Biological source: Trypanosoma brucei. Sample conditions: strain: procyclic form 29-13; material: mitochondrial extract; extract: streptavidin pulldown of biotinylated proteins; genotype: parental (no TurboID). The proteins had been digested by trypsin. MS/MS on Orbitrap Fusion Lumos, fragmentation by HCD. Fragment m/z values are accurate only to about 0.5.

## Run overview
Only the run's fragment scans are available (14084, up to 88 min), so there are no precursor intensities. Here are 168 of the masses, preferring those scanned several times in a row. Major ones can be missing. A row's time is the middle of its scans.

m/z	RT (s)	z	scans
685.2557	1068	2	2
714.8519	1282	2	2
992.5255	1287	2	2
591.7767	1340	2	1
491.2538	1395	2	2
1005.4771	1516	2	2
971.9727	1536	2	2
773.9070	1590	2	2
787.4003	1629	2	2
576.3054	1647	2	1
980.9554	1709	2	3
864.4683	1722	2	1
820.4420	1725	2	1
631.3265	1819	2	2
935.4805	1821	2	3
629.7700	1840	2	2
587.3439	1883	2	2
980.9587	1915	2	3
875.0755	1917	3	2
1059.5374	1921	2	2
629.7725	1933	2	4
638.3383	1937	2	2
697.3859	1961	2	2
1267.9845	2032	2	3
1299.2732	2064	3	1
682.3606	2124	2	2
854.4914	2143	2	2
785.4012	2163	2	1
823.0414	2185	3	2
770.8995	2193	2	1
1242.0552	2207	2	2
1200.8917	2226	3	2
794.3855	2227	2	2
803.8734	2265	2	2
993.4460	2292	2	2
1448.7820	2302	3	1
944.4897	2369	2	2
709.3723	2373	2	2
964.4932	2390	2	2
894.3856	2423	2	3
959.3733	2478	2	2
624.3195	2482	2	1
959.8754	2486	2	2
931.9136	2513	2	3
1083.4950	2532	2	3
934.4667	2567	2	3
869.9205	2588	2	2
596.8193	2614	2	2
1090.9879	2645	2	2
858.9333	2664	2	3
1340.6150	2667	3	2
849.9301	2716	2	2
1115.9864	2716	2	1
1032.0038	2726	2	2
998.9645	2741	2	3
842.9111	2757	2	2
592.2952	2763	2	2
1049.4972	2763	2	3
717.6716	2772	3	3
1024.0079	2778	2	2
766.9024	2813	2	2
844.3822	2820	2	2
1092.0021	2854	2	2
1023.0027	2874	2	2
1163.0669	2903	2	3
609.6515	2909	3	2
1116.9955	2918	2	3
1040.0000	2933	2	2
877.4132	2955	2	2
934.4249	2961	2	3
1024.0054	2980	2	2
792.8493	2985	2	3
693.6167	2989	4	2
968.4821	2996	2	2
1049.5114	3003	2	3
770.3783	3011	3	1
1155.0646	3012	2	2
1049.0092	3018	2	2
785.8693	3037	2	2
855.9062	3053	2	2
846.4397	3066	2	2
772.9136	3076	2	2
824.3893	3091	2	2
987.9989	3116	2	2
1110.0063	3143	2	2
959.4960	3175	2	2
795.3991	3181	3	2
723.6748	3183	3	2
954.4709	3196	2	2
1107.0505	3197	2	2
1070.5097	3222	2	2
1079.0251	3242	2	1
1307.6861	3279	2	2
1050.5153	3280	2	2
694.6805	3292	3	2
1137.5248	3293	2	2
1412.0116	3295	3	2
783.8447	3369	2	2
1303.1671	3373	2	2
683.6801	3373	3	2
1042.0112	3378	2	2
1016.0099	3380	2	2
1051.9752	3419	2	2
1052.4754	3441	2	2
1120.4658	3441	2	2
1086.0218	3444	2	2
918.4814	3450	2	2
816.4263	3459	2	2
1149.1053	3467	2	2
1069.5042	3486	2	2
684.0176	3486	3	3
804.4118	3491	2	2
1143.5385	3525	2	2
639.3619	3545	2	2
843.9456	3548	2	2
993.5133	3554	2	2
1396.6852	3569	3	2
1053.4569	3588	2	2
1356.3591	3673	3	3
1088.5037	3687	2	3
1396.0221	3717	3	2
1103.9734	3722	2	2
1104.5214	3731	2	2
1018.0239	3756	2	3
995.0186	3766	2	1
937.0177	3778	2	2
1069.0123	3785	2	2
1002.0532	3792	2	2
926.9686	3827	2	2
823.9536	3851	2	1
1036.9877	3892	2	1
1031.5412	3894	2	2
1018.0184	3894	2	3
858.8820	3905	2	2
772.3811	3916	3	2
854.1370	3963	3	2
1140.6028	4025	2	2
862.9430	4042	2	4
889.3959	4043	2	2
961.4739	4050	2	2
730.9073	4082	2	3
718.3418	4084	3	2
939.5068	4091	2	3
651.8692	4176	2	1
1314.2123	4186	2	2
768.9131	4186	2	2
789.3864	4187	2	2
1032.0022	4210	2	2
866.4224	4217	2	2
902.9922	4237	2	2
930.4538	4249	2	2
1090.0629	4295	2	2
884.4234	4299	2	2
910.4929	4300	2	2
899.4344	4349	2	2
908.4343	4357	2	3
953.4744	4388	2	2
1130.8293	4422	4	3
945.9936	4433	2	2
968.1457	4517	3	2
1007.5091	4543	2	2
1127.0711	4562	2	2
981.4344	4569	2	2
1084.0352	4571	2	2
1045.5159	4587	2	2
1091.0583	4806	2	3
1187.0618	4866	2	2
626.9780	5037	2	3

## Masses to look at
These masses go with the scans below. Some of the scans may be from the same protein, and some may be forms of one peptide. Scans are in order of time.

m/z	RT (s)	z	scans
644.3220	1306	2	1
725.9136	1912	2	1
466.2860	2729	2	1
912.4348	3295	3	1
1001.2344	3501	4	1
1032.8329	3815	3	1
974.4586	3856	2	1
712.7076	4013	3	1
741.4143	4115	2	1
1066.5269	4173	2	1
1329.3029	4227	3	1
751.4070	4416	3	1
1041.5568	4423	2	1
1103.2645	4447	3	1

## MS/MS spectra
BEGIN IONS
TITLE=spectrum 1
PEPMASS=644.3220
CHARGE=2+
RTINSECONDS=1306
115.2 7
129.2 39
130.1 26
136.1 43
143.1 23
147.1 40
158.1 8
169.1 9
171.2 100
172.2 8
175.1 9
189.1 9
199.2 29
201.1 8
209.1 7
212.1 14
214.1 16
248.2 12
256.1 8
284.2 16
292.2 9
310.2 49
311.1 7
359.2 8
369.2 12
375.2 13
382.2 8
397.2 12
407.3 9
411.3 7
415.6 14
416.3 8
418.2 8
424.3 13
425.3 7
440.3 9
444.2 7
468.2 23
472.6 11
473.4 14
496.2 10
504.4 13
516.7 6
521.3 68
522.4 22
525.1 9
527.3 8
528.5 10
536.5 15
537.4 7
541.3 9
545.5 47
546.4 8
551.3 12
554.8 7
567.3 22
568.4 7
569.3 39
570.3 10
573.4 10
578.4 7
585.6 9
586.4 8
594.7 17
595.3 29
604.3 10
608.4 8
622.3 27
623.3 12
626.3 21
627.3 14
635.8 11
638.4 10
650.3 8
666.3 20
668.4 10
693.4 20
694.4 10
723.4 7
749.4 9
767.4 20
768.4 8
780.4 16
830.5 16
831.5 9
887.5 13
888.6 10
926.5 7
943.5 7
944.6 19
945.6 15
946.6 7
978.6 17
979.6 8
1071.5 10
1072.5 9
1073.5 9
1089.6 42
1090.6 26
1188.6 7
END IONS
Match: VVGSDHATPNYK, probability 99%
Annotated peaks:
  171.2 a2
  521.3 y4
  310.2 y2
  545.5 y10^2+
  136.1 Imm-Y
  1089.6 y10
  147.1 y1
  129.2 y1-H2O
  595.3 b6
  199.2 b2
  622.3 y5
  1090.6 y10 isotope
  567.3 a6
  522.4 y4 isotope
  767.4 b8
  666.3 b7
  693.4 y6
  978.6 b10
  830.5 y7
  473.4 y8^2+
  424.3 y3
  623.3 y5 isotope
  604.3 y5-H2O
  638.4 a7
  1071.5 y10-H2O
  694.4 y6 isotope
  749.4 b8-H2O
  292.2 y2-H2O
  440.3 b5-H2O
  831.5 y7 isotope
  256.1 b3
  768.4 b8 isotope
  979.6 b10 isotope
  1188.6 y11
  516.7 y9^2+

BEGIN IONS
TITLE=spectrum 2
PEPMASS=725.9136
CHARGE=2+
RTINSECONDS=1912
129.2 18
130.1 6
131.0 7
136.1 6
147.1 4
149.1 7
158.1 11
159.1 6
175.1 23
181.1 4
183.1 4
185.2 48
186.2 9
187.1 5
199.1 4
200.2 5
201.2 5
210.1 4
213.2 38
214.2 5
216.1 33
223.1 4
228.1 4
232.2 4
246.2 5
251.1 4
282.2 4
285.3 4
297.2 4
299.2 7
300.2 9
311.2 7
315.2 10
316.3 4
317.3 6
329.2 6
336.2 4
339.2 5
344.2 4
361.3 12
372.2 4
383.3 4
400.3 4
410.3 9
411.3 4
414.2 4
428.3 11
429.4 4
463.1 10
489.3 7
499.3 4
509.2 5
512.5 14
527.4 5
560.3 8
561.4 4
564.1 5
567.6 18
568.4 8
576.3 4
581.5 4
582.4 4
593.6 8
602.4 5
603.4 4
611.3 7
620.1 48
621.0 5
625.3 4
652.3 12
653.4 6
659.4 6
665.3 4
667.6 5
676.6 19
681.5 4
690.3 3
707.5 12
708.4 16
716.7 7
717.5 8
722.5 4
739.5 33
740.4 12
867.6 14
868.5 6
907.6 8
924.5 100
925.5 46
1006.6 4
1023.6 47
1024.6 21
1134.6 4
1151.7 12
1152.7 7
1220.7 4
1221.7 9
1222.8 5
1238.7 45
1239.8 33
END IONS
Match: VLSQVGKSYKWR, probability 99%
Annotated peaks:
  924.5 y7
  185.2 a2
  620.1 y10^2+
  1023.6 y8
  925.5 y7 isotope
  1238.7 y10
  213.2 b2
  739.5 y5
  1239.8 y10 isotope
  175.1 y1
  1024.6 y8 isotope
  676.6 y11^2+
  867.6 y6
  512.5 y8^2+
  652.3 y4
  740.4 y5 isotope
  361.3 y2
  1151.7 y9
  158.1 y1-NH3
  428.3 b4
  463.1 y7^2+
  1221.7 y10-NH3
  300.2 b3
  410.3 b4-H2O
  907.6 y7-NH3
  489.3 y3
  1152.7 y9 isotope
  136.1 Imm-Y
  653.4 y4 isotope
  868.5 y6 isotope
  1222.8 y10-NH3 isotope
  527.4 b5
  282.2 b3-H2O
  1134.6 y9-NH3
  1006.6 y8-NH3
  400.3 a4
  499.3 a5
  722.5 y5-NH3
  429.4 b4 isotope
  1220.7 y10-H2O

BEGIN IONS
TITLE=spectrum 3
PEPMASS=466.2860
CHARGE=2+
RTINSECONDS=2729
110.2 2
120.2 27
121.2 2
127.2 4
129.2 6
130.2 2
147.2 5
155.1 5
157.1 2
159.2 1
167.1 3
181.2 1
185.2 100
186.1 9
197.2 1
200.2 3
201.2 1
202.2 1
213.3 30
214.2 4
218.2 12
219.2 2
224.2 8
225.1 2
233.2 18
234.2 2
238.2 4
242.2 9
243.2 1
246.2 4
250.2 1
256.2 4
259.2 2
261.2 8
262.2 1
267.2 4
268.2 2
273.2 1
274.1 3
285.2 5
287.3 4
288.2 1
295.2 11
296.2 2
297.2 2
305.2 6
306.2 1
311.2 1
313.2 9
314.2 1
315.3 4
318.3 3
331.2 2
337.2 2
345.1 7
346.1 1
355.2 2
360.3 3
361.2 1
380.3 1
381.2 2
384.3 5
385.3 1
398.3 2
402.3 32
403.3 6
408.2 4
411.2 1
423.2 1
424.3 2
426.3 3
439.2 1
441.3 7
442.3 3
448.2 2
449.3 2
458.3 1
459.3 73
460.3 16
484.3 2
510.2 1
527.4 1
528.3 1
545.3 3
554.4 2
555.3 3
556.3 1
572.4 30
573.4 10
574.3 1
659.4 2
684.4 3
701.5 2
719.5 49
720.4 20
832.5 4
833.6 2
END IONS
Match: VIFLGPSAK, probability 99%
Annotated peaks:
  185.2 a2
  459.3 y5
  719.5 y7
  402.3 y4
  213.3 b2
  572.4 y6
  120.2 Imm-F
  720.4 y7 isotope
  460.3 y5 isotope
  218.2 y2
  573.4 y6 isotope
  441.3 y5-H2O
  305.2 y3
  403.3 y4 isotope
  129.2 y1-H2O
  147.2 y1
  384.3 y4-H2O
  832.5 y8
  200.2 y2-H2O
  360.3 b3
  701.5 y7-H2O
  833.6 y8 isotope

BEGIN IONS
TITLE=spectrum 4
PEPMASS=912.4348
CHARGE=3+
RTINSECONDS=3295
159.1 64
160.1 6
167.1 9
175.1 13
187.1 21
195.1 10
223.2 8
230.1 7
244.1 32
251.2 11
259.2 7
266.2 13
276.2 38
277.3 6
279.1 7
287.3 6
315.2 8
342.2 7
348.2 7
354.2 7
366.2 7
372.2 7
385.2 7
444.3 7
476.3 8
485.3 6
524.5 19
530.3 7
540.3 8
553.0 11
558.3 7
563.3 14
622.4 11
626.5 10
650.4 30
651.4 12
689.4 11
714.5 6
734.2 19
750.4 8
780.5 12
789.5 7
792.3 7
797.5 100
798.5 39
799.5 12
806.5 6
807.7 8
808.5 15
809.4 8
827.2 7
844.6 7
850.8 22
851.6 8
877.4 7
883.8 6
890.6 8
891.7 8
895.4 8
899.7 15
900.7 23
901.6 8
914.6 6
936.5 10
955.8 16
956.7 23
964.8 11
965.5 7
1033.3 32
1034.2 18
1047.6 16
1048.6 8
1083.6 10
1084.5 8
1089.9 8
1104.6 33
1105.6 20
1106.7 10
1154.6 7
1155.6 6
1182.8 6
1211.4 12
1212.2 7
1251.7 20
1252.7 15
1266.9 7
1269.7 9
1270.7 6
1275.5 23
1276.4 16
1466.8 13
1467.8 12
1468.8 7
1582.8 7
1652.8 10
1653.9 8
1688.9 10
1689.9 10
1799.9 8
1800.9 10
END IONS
Match: SVGAGGEIHQFADSQFGHIFSSAETR, probability 99%
Annotated peaks:
  797.5 y7
  159.1 a2
  798.5 y7 isotope
  276.2 y2
  1104.6 y10
  1033.3 y18^2+
  244.1 b3
  650.4 y6
  1275.5 y24^2+
  900.7 y16^2+
  850.8 y24^3+
  187.1 b2
  1105.6 y10 isotope
  1251.7 y11
  524.5 y9^2+
  734.2 y13^2+ or b15-H2O^2+
  1047.6 y9
  1252.7 y11 isotope
  808.5 b9
  563.3 y5
  175.1 y1
  1466.8 y13
  1467.8 y13 isotope
  780.5 y7-NH3 or a9
  1211.4 y22^2+
  651.4 y6 isotope
  964.8 y17^2+
  689.4 y18^3+
  553.0 y10^2+
  1689.9 b17 isotope
  1083.6 b11
  936.5 b10
  1800.9 y16 isotope
  1652.8 y15
  626.5 b13-H2O^2+ or y11^2+
  1688.9 b17
  1269.7 b13
  1048.6 y9 isotope
  1653.9 y15 isotope
  476.3 y4
  1799.9 y16
  315.2 b4
  809.4 b9 isotope
  1084.5 b11 isotope
  540.3 b7-H2O
  354.2 b5-H2O
  827.2 y15^2+
  530.3 a7
  1154.6 b12
  372.2 b5
  259.2 y2-NH3
  558.3 b7
  1270.7 b13 isotope
  1155.6 b12 isotope
  287.3 a4
  1182.8 y21^2+

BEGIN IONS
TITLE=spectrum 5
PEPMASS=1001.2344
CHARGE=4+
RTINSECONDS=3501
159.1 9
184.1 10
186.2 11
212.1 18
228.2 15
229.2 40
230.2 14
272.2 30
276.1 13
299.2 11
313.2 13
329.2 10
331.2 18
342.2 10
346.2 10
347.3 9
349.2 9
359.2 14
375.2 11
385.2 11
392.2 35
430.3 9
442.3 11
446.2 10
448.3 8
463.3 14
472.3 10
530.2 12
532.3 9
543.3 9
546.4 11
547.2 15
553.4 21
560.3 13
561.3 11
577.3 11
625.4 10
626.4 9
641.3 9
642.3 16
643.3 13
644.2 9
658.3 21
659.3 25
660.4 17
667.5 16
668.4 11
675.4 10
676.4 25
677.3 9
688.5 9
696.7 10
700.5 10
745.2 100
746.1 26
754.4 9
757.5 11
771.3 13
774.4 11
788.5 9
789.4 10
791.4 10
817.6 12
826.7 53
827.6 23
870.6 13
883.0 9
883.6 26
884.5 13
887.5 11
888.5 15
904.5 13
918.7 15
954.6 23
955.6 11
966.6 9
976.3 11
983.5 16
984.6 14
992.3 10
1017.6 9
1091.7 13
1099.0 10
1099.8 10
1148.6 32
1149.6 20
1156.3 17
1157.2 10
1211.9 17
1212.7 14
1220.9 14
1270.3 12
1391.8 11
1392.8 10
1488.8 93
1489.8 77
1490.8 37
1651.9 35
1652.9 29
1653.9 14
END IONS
Match: NNYANVDIIM[Oxidation]QTAVQNSC[Carbamidomethyl]NAIYPGWGHASENPALPR, probability 99%
Annotated peaks:
  745.2 y14^2+
  1488.8 y14
  1489.8 y14 isotope
  826.7 y15^2+
  229.2 b2
  392.2 b3
  1651.9 y15
  1148.6 y11
  272.2 y2
  1652.9 y15 isotope
  883.6 y8
  659.3 b6-NH3
  676.4 b6
  954.6 y9
  553.4 y5
  1149.6 y11 isotope
  212.1 b2-NH3
  1156.3 y21^2+
  667.5 y6
  918.7 y17^2+
  463.3 b4
  904.5 b8
  1091.7 y10
  560.3 b5-NH3
  884.5 y8 isotope
  385.2 y3
  955.6 y9 isotope
  774.4 b7-NH3
  375.2 b3-NH3
  1391.8 y13
  546.4 y10^2+
  577.3 b5
  446.2 b4-NH3
  791.4 b7
  1099.0 y20^2+
  1392.8 y13 isotope
  1017.6 b9
  883.0 y16^2+
  159.1 Imm-W
  677.3 b6 isotope

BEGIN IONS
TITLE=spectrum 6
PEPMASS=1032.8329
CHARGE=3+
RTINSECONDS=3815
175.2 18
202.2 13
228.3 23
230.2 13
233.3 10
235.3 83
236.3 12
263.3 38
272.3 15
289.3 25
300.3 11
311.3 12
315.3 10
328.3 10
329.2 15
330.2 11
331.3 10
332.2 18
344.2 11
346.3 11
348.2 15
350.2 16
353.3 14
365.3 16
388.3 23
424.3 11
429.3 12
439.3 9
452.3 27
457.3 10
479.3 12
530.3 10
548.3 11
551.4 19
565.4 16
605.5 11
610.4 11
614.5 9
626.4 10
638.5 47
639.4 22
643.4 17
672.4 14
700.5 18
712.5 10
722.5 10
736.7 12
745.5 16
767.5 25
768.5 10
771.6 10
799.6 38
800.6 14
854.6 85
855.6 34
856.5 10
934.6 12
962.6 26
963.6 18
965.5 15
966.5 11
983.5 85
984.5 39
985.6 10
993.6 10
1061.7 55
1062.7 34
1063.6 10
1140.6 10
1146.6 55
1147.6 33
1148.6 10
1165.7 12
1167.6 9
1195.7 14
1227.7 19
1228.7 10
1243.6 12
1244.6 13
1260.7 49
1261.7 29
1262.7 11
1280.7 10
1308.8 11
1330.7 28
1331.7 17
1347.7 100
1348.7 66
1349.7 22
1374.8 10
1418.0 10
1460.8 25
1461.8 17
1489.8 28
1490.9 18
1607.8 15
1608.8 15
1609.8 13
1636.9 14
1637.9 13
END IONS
Match: YVSFLSAGHVPTTEFLSNYESESYVNR, probability 99%
Annotated peaks:
  1347.7 y11
  983.5 y8
  854.6 y7
  235.3 a2
  1348.7 y11 isotope
  1146.6 y9
  1061.7 b10
  1260.7 y10
  638.5 y5
  984.5 y8 isotope
  263.3 b2
  1062.7 b10 isotope
  855.6 y7 isotope
  1147.6 y9 isotope
  1261.7 y10 isotope
  1489.8 b14
  1330.7 y11-NH3
  962.6 b9
  1460.8 y12
  289.3 y2
  767.5 y6
  388.3 y3
  639.4 y5 isotope
  551.4 y4
  1490.9 b14 isotope
  332.2 b3-H2O
  175.2 y1
  963.6 b9 isotope
  1331.7 y11-NH3 isotope
  350.2 b3
  745.5 b14^2+
  965.5 y8-H2O
  1608.8 y13 isotope
  272.3 y2-NH3
  1607.8 y13
  1636.9 b15
  1637.9 b15 isotope
  736.7 b14-H2O^2+
  934.6 a9
  1243.6 y10-NH3
  479.3 b4-H2O
  610.4 b5
  1418.0 y25^2+

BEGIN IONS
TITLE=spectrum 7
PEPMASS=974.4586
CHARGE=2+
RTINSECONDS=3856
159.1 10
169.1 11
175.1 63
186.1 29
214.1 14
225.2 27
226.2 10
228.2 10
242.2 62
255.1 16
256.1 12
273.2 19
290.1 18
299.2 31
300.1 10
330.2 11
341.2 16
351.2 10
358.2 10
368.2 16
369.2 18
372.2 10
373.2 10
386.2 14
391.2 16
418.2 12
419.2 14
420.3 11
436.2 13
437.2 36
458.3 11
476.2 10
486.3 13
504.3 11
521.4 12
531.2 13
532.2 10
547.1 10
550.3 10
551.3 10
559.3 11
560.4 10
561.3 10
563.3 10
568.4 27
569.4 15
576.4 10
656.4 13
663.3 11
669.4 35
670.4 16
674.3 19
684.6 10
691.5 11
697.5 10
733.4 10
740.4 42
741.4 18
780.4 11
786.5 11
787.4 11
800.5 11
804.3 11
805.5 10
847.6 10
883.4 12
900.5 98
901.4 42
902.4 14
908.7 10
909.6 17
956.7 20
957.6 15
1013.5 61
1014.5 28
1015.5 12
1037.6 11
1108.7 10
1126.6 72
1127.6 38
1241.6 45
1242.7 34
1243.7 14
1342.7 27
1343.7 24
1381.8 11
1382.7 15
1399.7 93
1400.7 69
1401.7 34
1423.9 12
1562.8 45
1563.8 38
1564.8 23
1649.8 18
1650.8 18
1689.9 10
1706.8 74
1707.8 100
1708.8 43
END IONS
Match: IQGSYGTDLLC[Carbamidomethyl]ATMFDR, probability 99%
Annotated peaks:
  900.5 y7
  1399.7 y12
  1706.8 y15
  1126.6 y9
  1400.7 y12 isotope
  175.1 y1
  242.2 b2
  1013.5 y8
  1241.6 y10
  1562.8 y13
  740.4 y6
  901.4 y7 isotope
  1127.6 y9 isotope
  1563.8 y13 isotope
  437.2 y3
  669.4 y5
  1242.7 y10 isotope
  299.2 b3
  1014.5 y8 isotope
  1342.7 y11
  225.2 b2-NH3
  568.4 y4
  1343.7 y11 isotope
  273.2 y2-NH3
  1650.8 y14 isotope
  741.4 y6 isotope
  369.2 b4-NH3
  290.1 y2
  1649.8 y14
  368.2 b4-H2O
  670.4 y5 isotope
  1382.7 y12-NH3
  386.2 b4
  214.1 a2
  531.2 b5-H2O
  883.4 y7-NH3
  521.4 a5
  804.3 b8-H2O
  358.2 a4
  550.3 y4-H2O

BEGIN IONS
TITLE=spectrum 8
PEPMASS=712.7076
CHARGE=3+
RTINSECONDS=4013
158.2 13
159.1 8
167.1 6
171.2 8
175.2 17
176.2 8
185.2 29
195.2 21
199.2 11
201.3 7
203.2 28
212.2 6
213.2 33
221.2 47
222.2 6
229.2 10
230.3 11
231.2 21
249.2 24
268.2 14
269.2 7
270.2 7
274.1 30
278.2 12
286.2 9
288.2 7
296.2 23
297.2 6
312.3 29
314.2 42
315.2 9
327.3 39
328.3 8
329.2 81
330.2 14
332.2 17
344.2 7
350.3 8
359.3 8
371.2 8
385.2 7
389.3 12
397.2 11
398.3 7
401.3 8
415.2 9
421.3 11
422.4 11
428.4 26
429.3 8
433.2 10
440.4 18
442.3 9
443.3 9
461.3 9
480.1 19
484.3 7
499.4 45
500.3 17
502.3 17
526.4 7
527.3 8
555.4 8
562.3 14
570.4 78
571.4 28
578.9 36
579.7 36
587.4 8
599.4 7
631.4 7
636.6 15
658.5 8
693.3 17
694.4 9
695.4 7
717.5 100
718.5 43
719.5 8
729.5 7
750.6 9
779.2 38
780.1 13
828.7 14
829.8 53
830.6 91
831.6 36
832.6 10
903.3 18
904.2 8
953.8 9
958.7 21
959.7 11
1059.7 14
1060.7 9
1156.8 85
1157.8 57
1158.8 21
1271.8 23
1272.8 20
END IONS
Match: ETTFTGDIDPTKLFAAVPGR, probability 99%
Annotated peaks:
  717.5 y7
  830.6 y8
  1156.8 y11
  329.2 y3
  570.4 y6
  1157.8 y11 isotope
  829.8 y16^2+
  499.4 y5
  718.5 y7 isotope
  314.2 b3-H2O
  779.2 y15^2+
  831.6 y8 isotope
  578.9 y11^2+
  213.2 b2-H2O
  312.3 y3-NH3
  203.2 a2
  571.4 y6 isotope
  428.4 y4
  1271.8 y12
  231.2 b2
  958.7 y9
  1272.8 y12 isotope
  480.1 y9^2+
  903.3 y17^2+
  175.2 y1
  332.2 b3
  500.3 y5 isotope
  693.3 y13^2+
  636.6 y12^2+
  1059.7 y10
  562.3 b5-H2O
  158.2 y1-NH3
  959.7 y9 isotope
  461.3 b4-H2O
  750.6 y14^2+
  1060.7 y10 isotope
  953.8 y18^2+
  359.3 y7^2+
  429.3 y4 isotope

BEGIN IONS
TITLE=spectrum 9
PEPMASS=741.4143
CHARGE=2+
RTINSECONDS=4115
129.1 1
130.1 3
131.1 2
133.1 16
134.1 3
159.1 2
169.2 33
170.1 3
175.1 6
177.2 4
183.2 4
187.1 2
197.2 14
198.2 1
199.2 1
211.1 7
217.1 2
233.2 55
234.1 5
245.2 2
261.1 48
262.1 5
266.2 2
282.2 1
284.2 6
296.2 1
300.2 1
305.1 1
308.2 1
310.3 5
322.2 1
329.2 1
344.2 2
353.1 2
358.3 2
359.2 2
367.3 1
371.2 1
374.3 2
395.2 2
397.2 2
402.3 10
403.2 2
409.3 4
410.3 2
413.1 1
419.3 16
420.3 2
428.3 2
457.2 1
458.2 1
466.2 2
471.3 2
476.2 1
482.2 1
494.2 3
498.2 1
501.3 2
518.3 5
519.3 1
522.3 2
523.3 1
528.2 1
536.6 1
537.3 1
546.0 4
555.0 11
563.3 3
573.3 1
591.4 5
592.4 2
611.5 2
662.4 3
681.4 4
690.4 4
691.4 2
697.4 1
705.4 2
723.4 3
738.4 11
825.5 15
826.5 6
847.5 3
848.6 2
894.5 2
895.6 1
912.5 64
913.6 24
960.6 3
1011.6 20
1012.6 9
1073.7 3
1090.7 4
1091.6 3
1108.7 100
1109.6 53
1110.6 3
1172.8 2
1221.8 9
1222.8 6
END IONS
Match: FLLPVSSGYVPFR, probability 99%
Annotated peaks:
  1108.7 y10
  912.5 y8
  233.2 a2
  1109.6 y10 isotope
  261.1 b2
  913.6 y8 isotope
  1011.6 y9
  419.3 y3
  825.5 y7
  738.4 y6
  555.0 y10^2+
  402.3 y3-NH3
  1221.8 y11
  1012.6 y9 isotope
  175.1 y1
  826.5 y7 isotope
  1222.8 y11 isotope
  518.3 y4
  681.4 y5
  1090.7 y10-H2O
  420.3 y3 isotope
  403.2 y3-NH3 isotope
  519.3 y4 isotope

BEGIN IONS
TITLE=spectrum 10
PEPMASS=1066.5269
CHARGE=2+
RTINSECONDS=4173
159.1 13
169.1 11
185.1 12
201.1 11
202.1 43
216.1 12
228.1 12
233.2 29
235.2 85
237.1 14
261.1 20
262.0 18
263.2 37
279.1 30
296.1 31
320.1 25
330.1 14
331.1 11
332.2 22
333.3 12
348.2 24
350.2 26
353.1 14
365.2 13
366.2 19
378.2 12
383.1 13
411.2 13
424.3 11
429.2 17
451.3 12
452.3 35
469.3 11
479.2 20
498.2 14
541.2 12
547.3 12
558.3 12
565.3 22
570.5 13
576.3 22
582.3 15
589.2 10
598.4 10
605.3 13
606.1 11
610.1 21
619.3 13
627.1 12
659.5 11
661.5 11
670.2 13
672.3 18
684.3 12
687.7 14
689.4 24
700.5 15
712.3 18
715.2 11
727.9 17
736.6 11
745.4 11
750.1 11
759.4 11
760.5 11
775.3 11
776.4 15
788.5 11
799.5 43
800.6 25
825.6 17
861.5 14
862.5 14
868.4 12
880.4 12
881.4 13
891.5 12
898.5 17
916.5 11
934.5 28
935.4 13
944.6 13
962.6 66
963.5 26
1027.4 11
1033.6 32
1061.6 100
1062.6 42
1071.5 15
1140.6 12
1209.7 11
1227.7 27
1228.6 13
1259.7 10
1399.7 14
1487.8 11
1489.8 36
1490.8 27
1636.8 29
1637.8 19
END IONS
Against scan 6, this peptide measures about 964.44 Da lighter. Recurring here: that scan's b2, b3, b9, b10, b14 and b15. Moved by the same mass: scan 6's y10 to 296.1 (y2 here), y11 to 383.1 (y3 here).
Match: YVSFLSAGHVPTTEFLSNY, probability 99%
Annotated peaks:
  1061.6 b10
  235.2 a2
  962.6 b9
  1062.6 b10 isotope
  263.2 b2
  1489.8 b14
  1033.6 a10
  296.1 y2
  279.1 y2-NH3
  1636.8 b15
  934.5 a9
  1490.8 b14 isotope
  350.2 b3
  963.5 b9 isotope
  332.2 b3-H2O
  479.2 b4-H2O or y4-NH3
  1637.8 b15 isotope
  366.2 y3-NH3
  825.6 b8
  582.3 a5
  1071.5 y9
  365.2 y3-H2O
  383.1 y3
  1140.6 b11-H2O
  469.3 a4
  1259.7 b12

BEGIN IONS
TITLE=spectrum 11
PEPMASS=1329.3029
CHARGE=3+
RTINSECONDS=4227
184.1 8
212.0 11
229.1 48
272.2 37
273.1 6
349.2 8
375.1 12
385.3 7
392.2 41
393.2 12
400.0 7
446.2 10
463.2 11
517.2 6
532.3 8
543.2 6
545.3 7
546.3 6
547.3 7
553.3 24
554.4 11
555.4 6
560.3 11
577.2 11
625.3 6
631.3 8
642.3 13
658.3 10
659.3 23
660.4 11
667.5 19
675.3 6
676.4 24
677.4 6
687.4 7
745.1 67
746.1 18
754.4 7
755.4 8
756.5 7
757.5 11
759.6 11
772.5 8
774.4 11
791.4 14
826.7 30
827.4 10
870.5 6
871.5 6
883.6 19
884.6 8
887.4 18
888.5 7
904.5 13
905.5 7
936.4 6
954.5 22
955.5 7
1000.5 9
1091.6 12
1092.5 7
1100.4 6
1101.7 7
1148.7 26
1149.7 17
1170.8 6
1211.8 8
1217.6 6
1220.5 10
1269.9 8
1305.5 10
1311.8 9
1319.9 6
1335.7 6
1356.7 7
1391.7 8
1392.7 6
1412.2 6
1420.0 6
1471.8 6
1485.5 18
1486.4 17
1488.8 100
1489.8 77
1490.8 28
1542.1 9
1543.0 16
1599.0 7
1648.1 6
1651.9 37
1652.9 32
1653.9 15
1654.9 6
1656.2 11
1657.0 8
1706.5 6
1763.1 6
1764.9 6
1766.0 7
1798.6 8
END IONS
Compared with scan 5, this peptide measures about 16.02 Da lighter. Recurring here: that scan's y9, y10, y11, y13, y14, y14^2+, y15 and y15^2+.
Match: NNYANVDIIMQTAVQNSC[Carbamidomethyl]NAIYPGWGHASENPALPR, probability 99%
Annotated peaks:
  1488.8 y14
  1489.8 y14 isotope
  745.1 y14^2+
  229.1 b2
  392.2 b3
  272.2 y2
  1651.9 y15
  1652.9 y15 isotope
  826.7 y15^2+
  1148.7 y11
  553.3 y5
  676.4 b6
  659.3 b6-NH3
  954.5 y9
  883.6 y8
  667.5 y6
  887.4 b8-NH3
  1485.5 y27^2+
  1149.7 y11 isotope
  791.4 b7
  904.5 b8
  1091.6 y10
  375.1 b3-NH3
  393.2 b3 isotope
  463.2 b4
  554.4 y5 isotope
  1656.2 y30^2+
  660.4 b6-NH3 isotope
  577.2 b5
  560.3 b5-NH3
  774.4 b7-NH3
  1220.5 y22^2+
  1305.5 y24^2+
  446.2 b4-NH3
  658.3 b6-H2O
  1000.5 b9-NH3
  1542.1 y28^2+
  884.6 y8 isotope
  1269.9 y23^2+
  1391.7 y13
  955.5 y9 isotope
  1766.0 b32^2+
  385.3 y3
  1092.5 y10 isotope
  905.5 b8 isotope
  888.5 b8-NH3 isotope
  677.4 b6 isotope
  1392.7 y13 isotope
  1764.9 y16
  1471.8 y14-NH3

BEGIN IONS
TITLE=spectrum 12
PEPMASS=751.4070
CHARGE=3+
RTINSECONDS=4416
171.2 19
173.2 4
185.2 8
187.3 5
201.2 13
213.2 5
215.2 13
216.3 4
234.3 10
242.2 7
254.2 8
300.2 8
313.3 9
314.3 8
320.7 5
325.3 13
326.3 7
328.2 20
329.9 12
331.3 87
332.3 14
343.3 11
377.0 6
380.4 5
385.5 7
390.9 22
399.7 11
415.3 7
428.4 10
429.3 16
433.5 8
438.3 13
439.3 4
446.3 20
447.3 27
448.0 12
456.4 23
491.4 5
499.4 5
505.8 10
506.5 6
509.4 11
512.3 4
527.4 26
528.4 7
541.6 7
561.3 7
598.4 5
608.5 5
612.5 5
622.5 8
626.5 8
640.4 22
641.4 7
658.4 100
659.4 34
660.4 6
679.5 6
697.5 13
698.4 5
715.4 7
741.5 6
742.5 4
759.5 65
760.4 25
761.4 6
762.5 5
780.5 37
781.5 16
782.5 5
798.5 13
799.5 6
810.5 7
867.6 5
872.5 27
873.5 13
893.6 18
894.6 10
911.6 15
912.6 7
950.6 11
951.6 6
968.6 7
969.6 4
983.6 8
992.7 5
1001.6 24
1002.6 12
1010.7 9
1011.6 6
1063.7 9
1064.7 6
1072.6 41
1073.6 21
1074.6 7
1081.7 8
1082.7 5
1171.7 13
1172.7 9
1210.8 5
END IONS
Match: VAPGSTIALGTLVAEITPDDPSK, probability 99%
Annotated peaks:
  658.4 y6
  331.3 y3
  759.5 y7
  1072.6 y10
  659.4 y6 isotope
  872.5 y8
  760.4 y7 isotope
  1001.6 y9
  640.4 y6-H2O
  1073.6 y10 isotope
  446.3 y4
  171.2 b2
  429.3 y4-NH3
  325.3 b4
  1171.7 y11
  873.5 y8 isotope
  697.5 b8
  1002.6 y9 isotope
  329.9 y6^2+
  234.3 y2
  428.4 y4-H2O
  313.3 y3-H2O
  1063.7 b12-H2O
  1172.7 y11 isotope
  1081.7 b12
  626.5 b7
  983.6 y9-H2O
  561.3 y5
  968.6 b11
  810.5 b9
  741.5 y7-H2O
  1064.7 b12-H2O isotope
  679.5 b8-H2O
  608.5 b7-H2O
  698.4 b8 isotope
  598.4 a7
  1082.7 b12 isotope
  867.6 b10
  969.6 b11 isotope

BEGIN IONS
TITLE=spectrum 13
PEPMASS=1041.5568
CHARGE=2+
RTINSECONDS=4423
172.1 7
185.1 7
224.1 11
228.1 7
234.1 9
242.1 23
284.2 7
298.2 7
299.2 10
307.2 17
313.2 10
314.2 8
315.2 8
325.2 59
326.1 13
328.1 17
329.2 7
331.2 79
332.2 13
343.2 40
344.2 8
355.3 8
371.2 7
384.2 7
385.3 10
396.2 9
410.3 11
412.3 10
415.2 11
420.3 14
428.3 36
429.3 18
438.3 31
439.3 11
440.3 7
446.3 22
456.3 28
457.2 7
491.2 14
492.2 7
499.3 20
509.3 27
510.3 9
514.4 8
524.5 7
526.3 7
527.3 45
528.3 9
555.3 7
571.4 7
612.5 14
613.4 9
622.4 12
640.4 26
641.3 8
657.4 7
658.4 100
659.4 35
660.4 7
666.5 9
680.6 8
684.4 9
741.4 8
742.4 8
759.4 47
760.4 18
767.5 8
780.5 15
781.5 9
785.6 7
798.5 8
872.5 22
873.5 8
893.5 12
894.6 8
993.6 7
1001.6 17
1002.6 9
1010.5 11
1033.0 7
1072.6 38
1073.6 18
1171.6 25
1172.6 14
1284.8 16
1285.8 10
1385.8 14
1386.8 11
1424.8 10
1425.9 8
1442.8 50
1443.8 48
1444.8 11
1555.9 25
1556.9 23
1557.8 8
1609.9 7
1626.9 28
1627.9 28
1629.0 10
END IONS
Against scan 12, the neutral mass is about 170.10 Da lighter. Recurring here: scan 12's y3, y4, y6, y7, y8, y9, y10 and y11. Moved by the same mass: that scan's b7 to 456.3 (b5 here), b8 to 527.3 (b6 here), b11 to 798.5 (b9 here).
Match: PGSTIALGTLVAEITPDDPSK, probability 98%
Annotated peaks:
  658.4 y6
  331.2 y3
  325.2 b4-H2O
  1442.8 y14
  1443.8 y14 isotope
  759.4 y7
  527.3 b6
  343.2 b4
  1072.6 y10
  428.3 a5 or y4-H2O
  659.4 y6 isotope
  438.3 b5-H2O
  1627.9 y16 isotope
  1626.9 y16
  456.3 b5
  509.3 b6-H2O
  640.4 b7 or y6-H2O
  1555.9 y15
  1171.6 y11
  1556.9 y15 isotope
  242.1 b3
  872.5 y8
  446.3 y4
  499.3 a6
  1073.6 y10 isotope
  760.4 y7 isotope
  1001.6 y9
  1284.8 y12
  780.5 b9-H2O
  612.5 a7
  1172.6 y11 isotope
  1385.8 y13
  622.4 b7-H2O
  893.5 b10-H2O
  224.1 b3-H2O
  1386.8 y13 isotope
  1010.5 b11
  439.3 b5-H2O isotope
  1424.8 b15 or y14-H2O
  1285.8 y12 isotope
  528.3 b6 isotope
  510.3 b6-H2O isotope
  781.5 b9-H2O isotope
  1002.6 y9 isotope
  234.1 y2
  873.5 y8 isotope
  315.2 a4
  742.4 y7-NH3
  798.5 b9
  741.4 y7-H2O
  457.2 b5 isotope
  1609.9 y16-NH3

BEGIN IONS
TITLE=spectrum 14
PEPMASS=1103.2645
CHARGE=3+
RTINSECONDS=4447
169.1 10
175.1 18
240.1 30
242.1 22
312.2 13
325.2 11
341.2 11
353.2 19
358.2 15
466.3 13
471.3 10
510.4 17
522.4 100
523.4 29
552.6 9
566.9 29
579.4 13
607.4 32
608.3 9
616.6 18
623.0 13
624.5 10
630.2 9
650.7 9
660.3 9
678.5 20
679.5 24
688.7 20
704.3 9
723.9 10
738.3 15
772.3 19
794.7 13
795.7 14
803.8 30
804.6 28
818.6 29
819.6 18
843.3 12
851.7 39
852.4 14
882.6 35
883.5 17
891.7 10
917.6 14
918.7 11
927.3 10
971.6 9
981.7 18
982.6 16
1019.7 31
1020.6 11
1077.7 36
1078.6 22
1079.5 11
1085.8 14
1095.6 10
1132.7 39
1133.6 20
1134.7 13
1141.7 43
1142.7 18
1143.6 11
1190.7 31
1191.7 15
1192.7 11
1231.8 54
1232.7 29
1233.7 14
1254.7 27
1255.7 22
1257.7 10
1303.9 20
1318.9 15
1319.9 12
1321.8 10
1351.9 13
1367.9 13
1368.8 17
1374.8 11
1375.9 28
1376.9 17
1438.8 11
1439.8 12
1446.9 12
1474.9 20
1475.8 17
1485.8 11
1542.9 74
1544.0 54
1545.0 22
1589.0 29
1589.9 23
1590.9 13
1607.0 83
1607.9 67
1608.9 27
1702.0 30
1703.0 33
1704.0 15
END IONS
Match: IQVEHPVSELVSGVNLPAALLC[Carbamidomethyl]VGM[Oxidation]GVPLHR, probability 99%
Annotated peaks:
  522.4 y4
  1607.0 y15
  1607.9 y15 isotope
  1231.8 b11
  1141.7 y10
  851.7 b16^2+
  1132.7 b10
  882.6 y8
  1703.0 b16 isotope
  607.4 b5
  1019.7 b9
  803.8 y15^2+
  1702.0 b16
  523.4 y4 isotope
  1232.7 b11 isotope
  566.9 b10^2+
  1589.0 b15
  1375.9 b13
  1254.7 y11
  1589.9 b15 isotope
  1255.7 y11 isotope
  1133.6 b10 isotope
  688.7 b13^2+
  1474.9 b14
  678.5 y6
  981.7 y9
  616.6 b11^2+
  175.1 y1
  1142.7 y10 isotope
  1475.8 b14 isotope
  883.5 y8 isotope
  510.4 b9^2+
  1376.9 b13 isotope
  1318.9 b12
  917.6 y17^2+
  1367.9 y12
  312.2 y2
  1319.9 b12 isotope
  1439.8 y13 isotope
  1446.9 a14
  1020.6 b9 isotope
  1438.8 y13
  608.3 b5 isotope

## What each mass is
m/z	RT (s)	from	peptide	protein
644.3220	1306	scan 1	VVGSDHATPNYK	Tb08.10K10.720
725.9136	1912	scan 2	VLSQVGKSYKWR	Tb08.10K10.720
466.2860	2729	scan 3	VIFLGPSAK	Tb08.10K10.720
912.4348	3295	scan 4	SVGAGGEIHQFADSQFGHIFSSAETR	Tb08.10K10.720
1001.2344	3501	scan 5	NNYANVDIIM[Oxidation]QTAVQNSC[Carbamidomethyl]NAIYPGWGHASENPALPR	Tb08.10K10.720
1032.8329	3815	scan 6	YVSFLSAGHVPTTEFLSNYESESYVNR	Tb08.10K10.720
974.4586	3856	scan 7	IQGSYGTDLLC[Carbamidomethyl]ATMFDR	Tb08.10K10.720
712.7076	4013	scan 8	ETTFTGDIDPTKLFAAVPGR	Tb08.10K10.720
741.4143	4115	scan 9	FLLPVSSGYVPFR	Tb08.10K10.720
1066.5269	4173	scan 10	YVSFLSAGHVPTTEFLSNY	Tb08.10K10.720
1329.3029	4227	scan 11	NNYANVDIIMQTAVQNSC[Carbamidomethyl]NAIYPGWGHASENPALPR	Tb08.10K10.720
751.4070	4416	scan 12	VAPGSTIALGTLVAEITPDDPSK	Tb08.10K10.720
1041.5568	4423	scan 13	PGSTIALGTLVAEITPDDPSK	Tb08.10K10.720
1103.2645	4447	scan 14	IQVEHPVSELVSGVNLPAALLC[Carbamidomethyl]VGM[Oxidation]GVPLHR	Tb08.10K10.720

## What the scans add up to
- Scans 1, 2, 3, 4, 5, 6, 7, 8, 9, 10, 11, 12, 13 and 14: 13 peptides of Acetyl-CoA carboxylase, putative (Tb08.10K10.720, Q57YR7). These scans cover residues 97-132, 141-149, 350-380, 449-474, 562-588, 653-672, 714-736, 824-835, 963-979, 1272-1283 and 1296-1308 of its 2181 residues.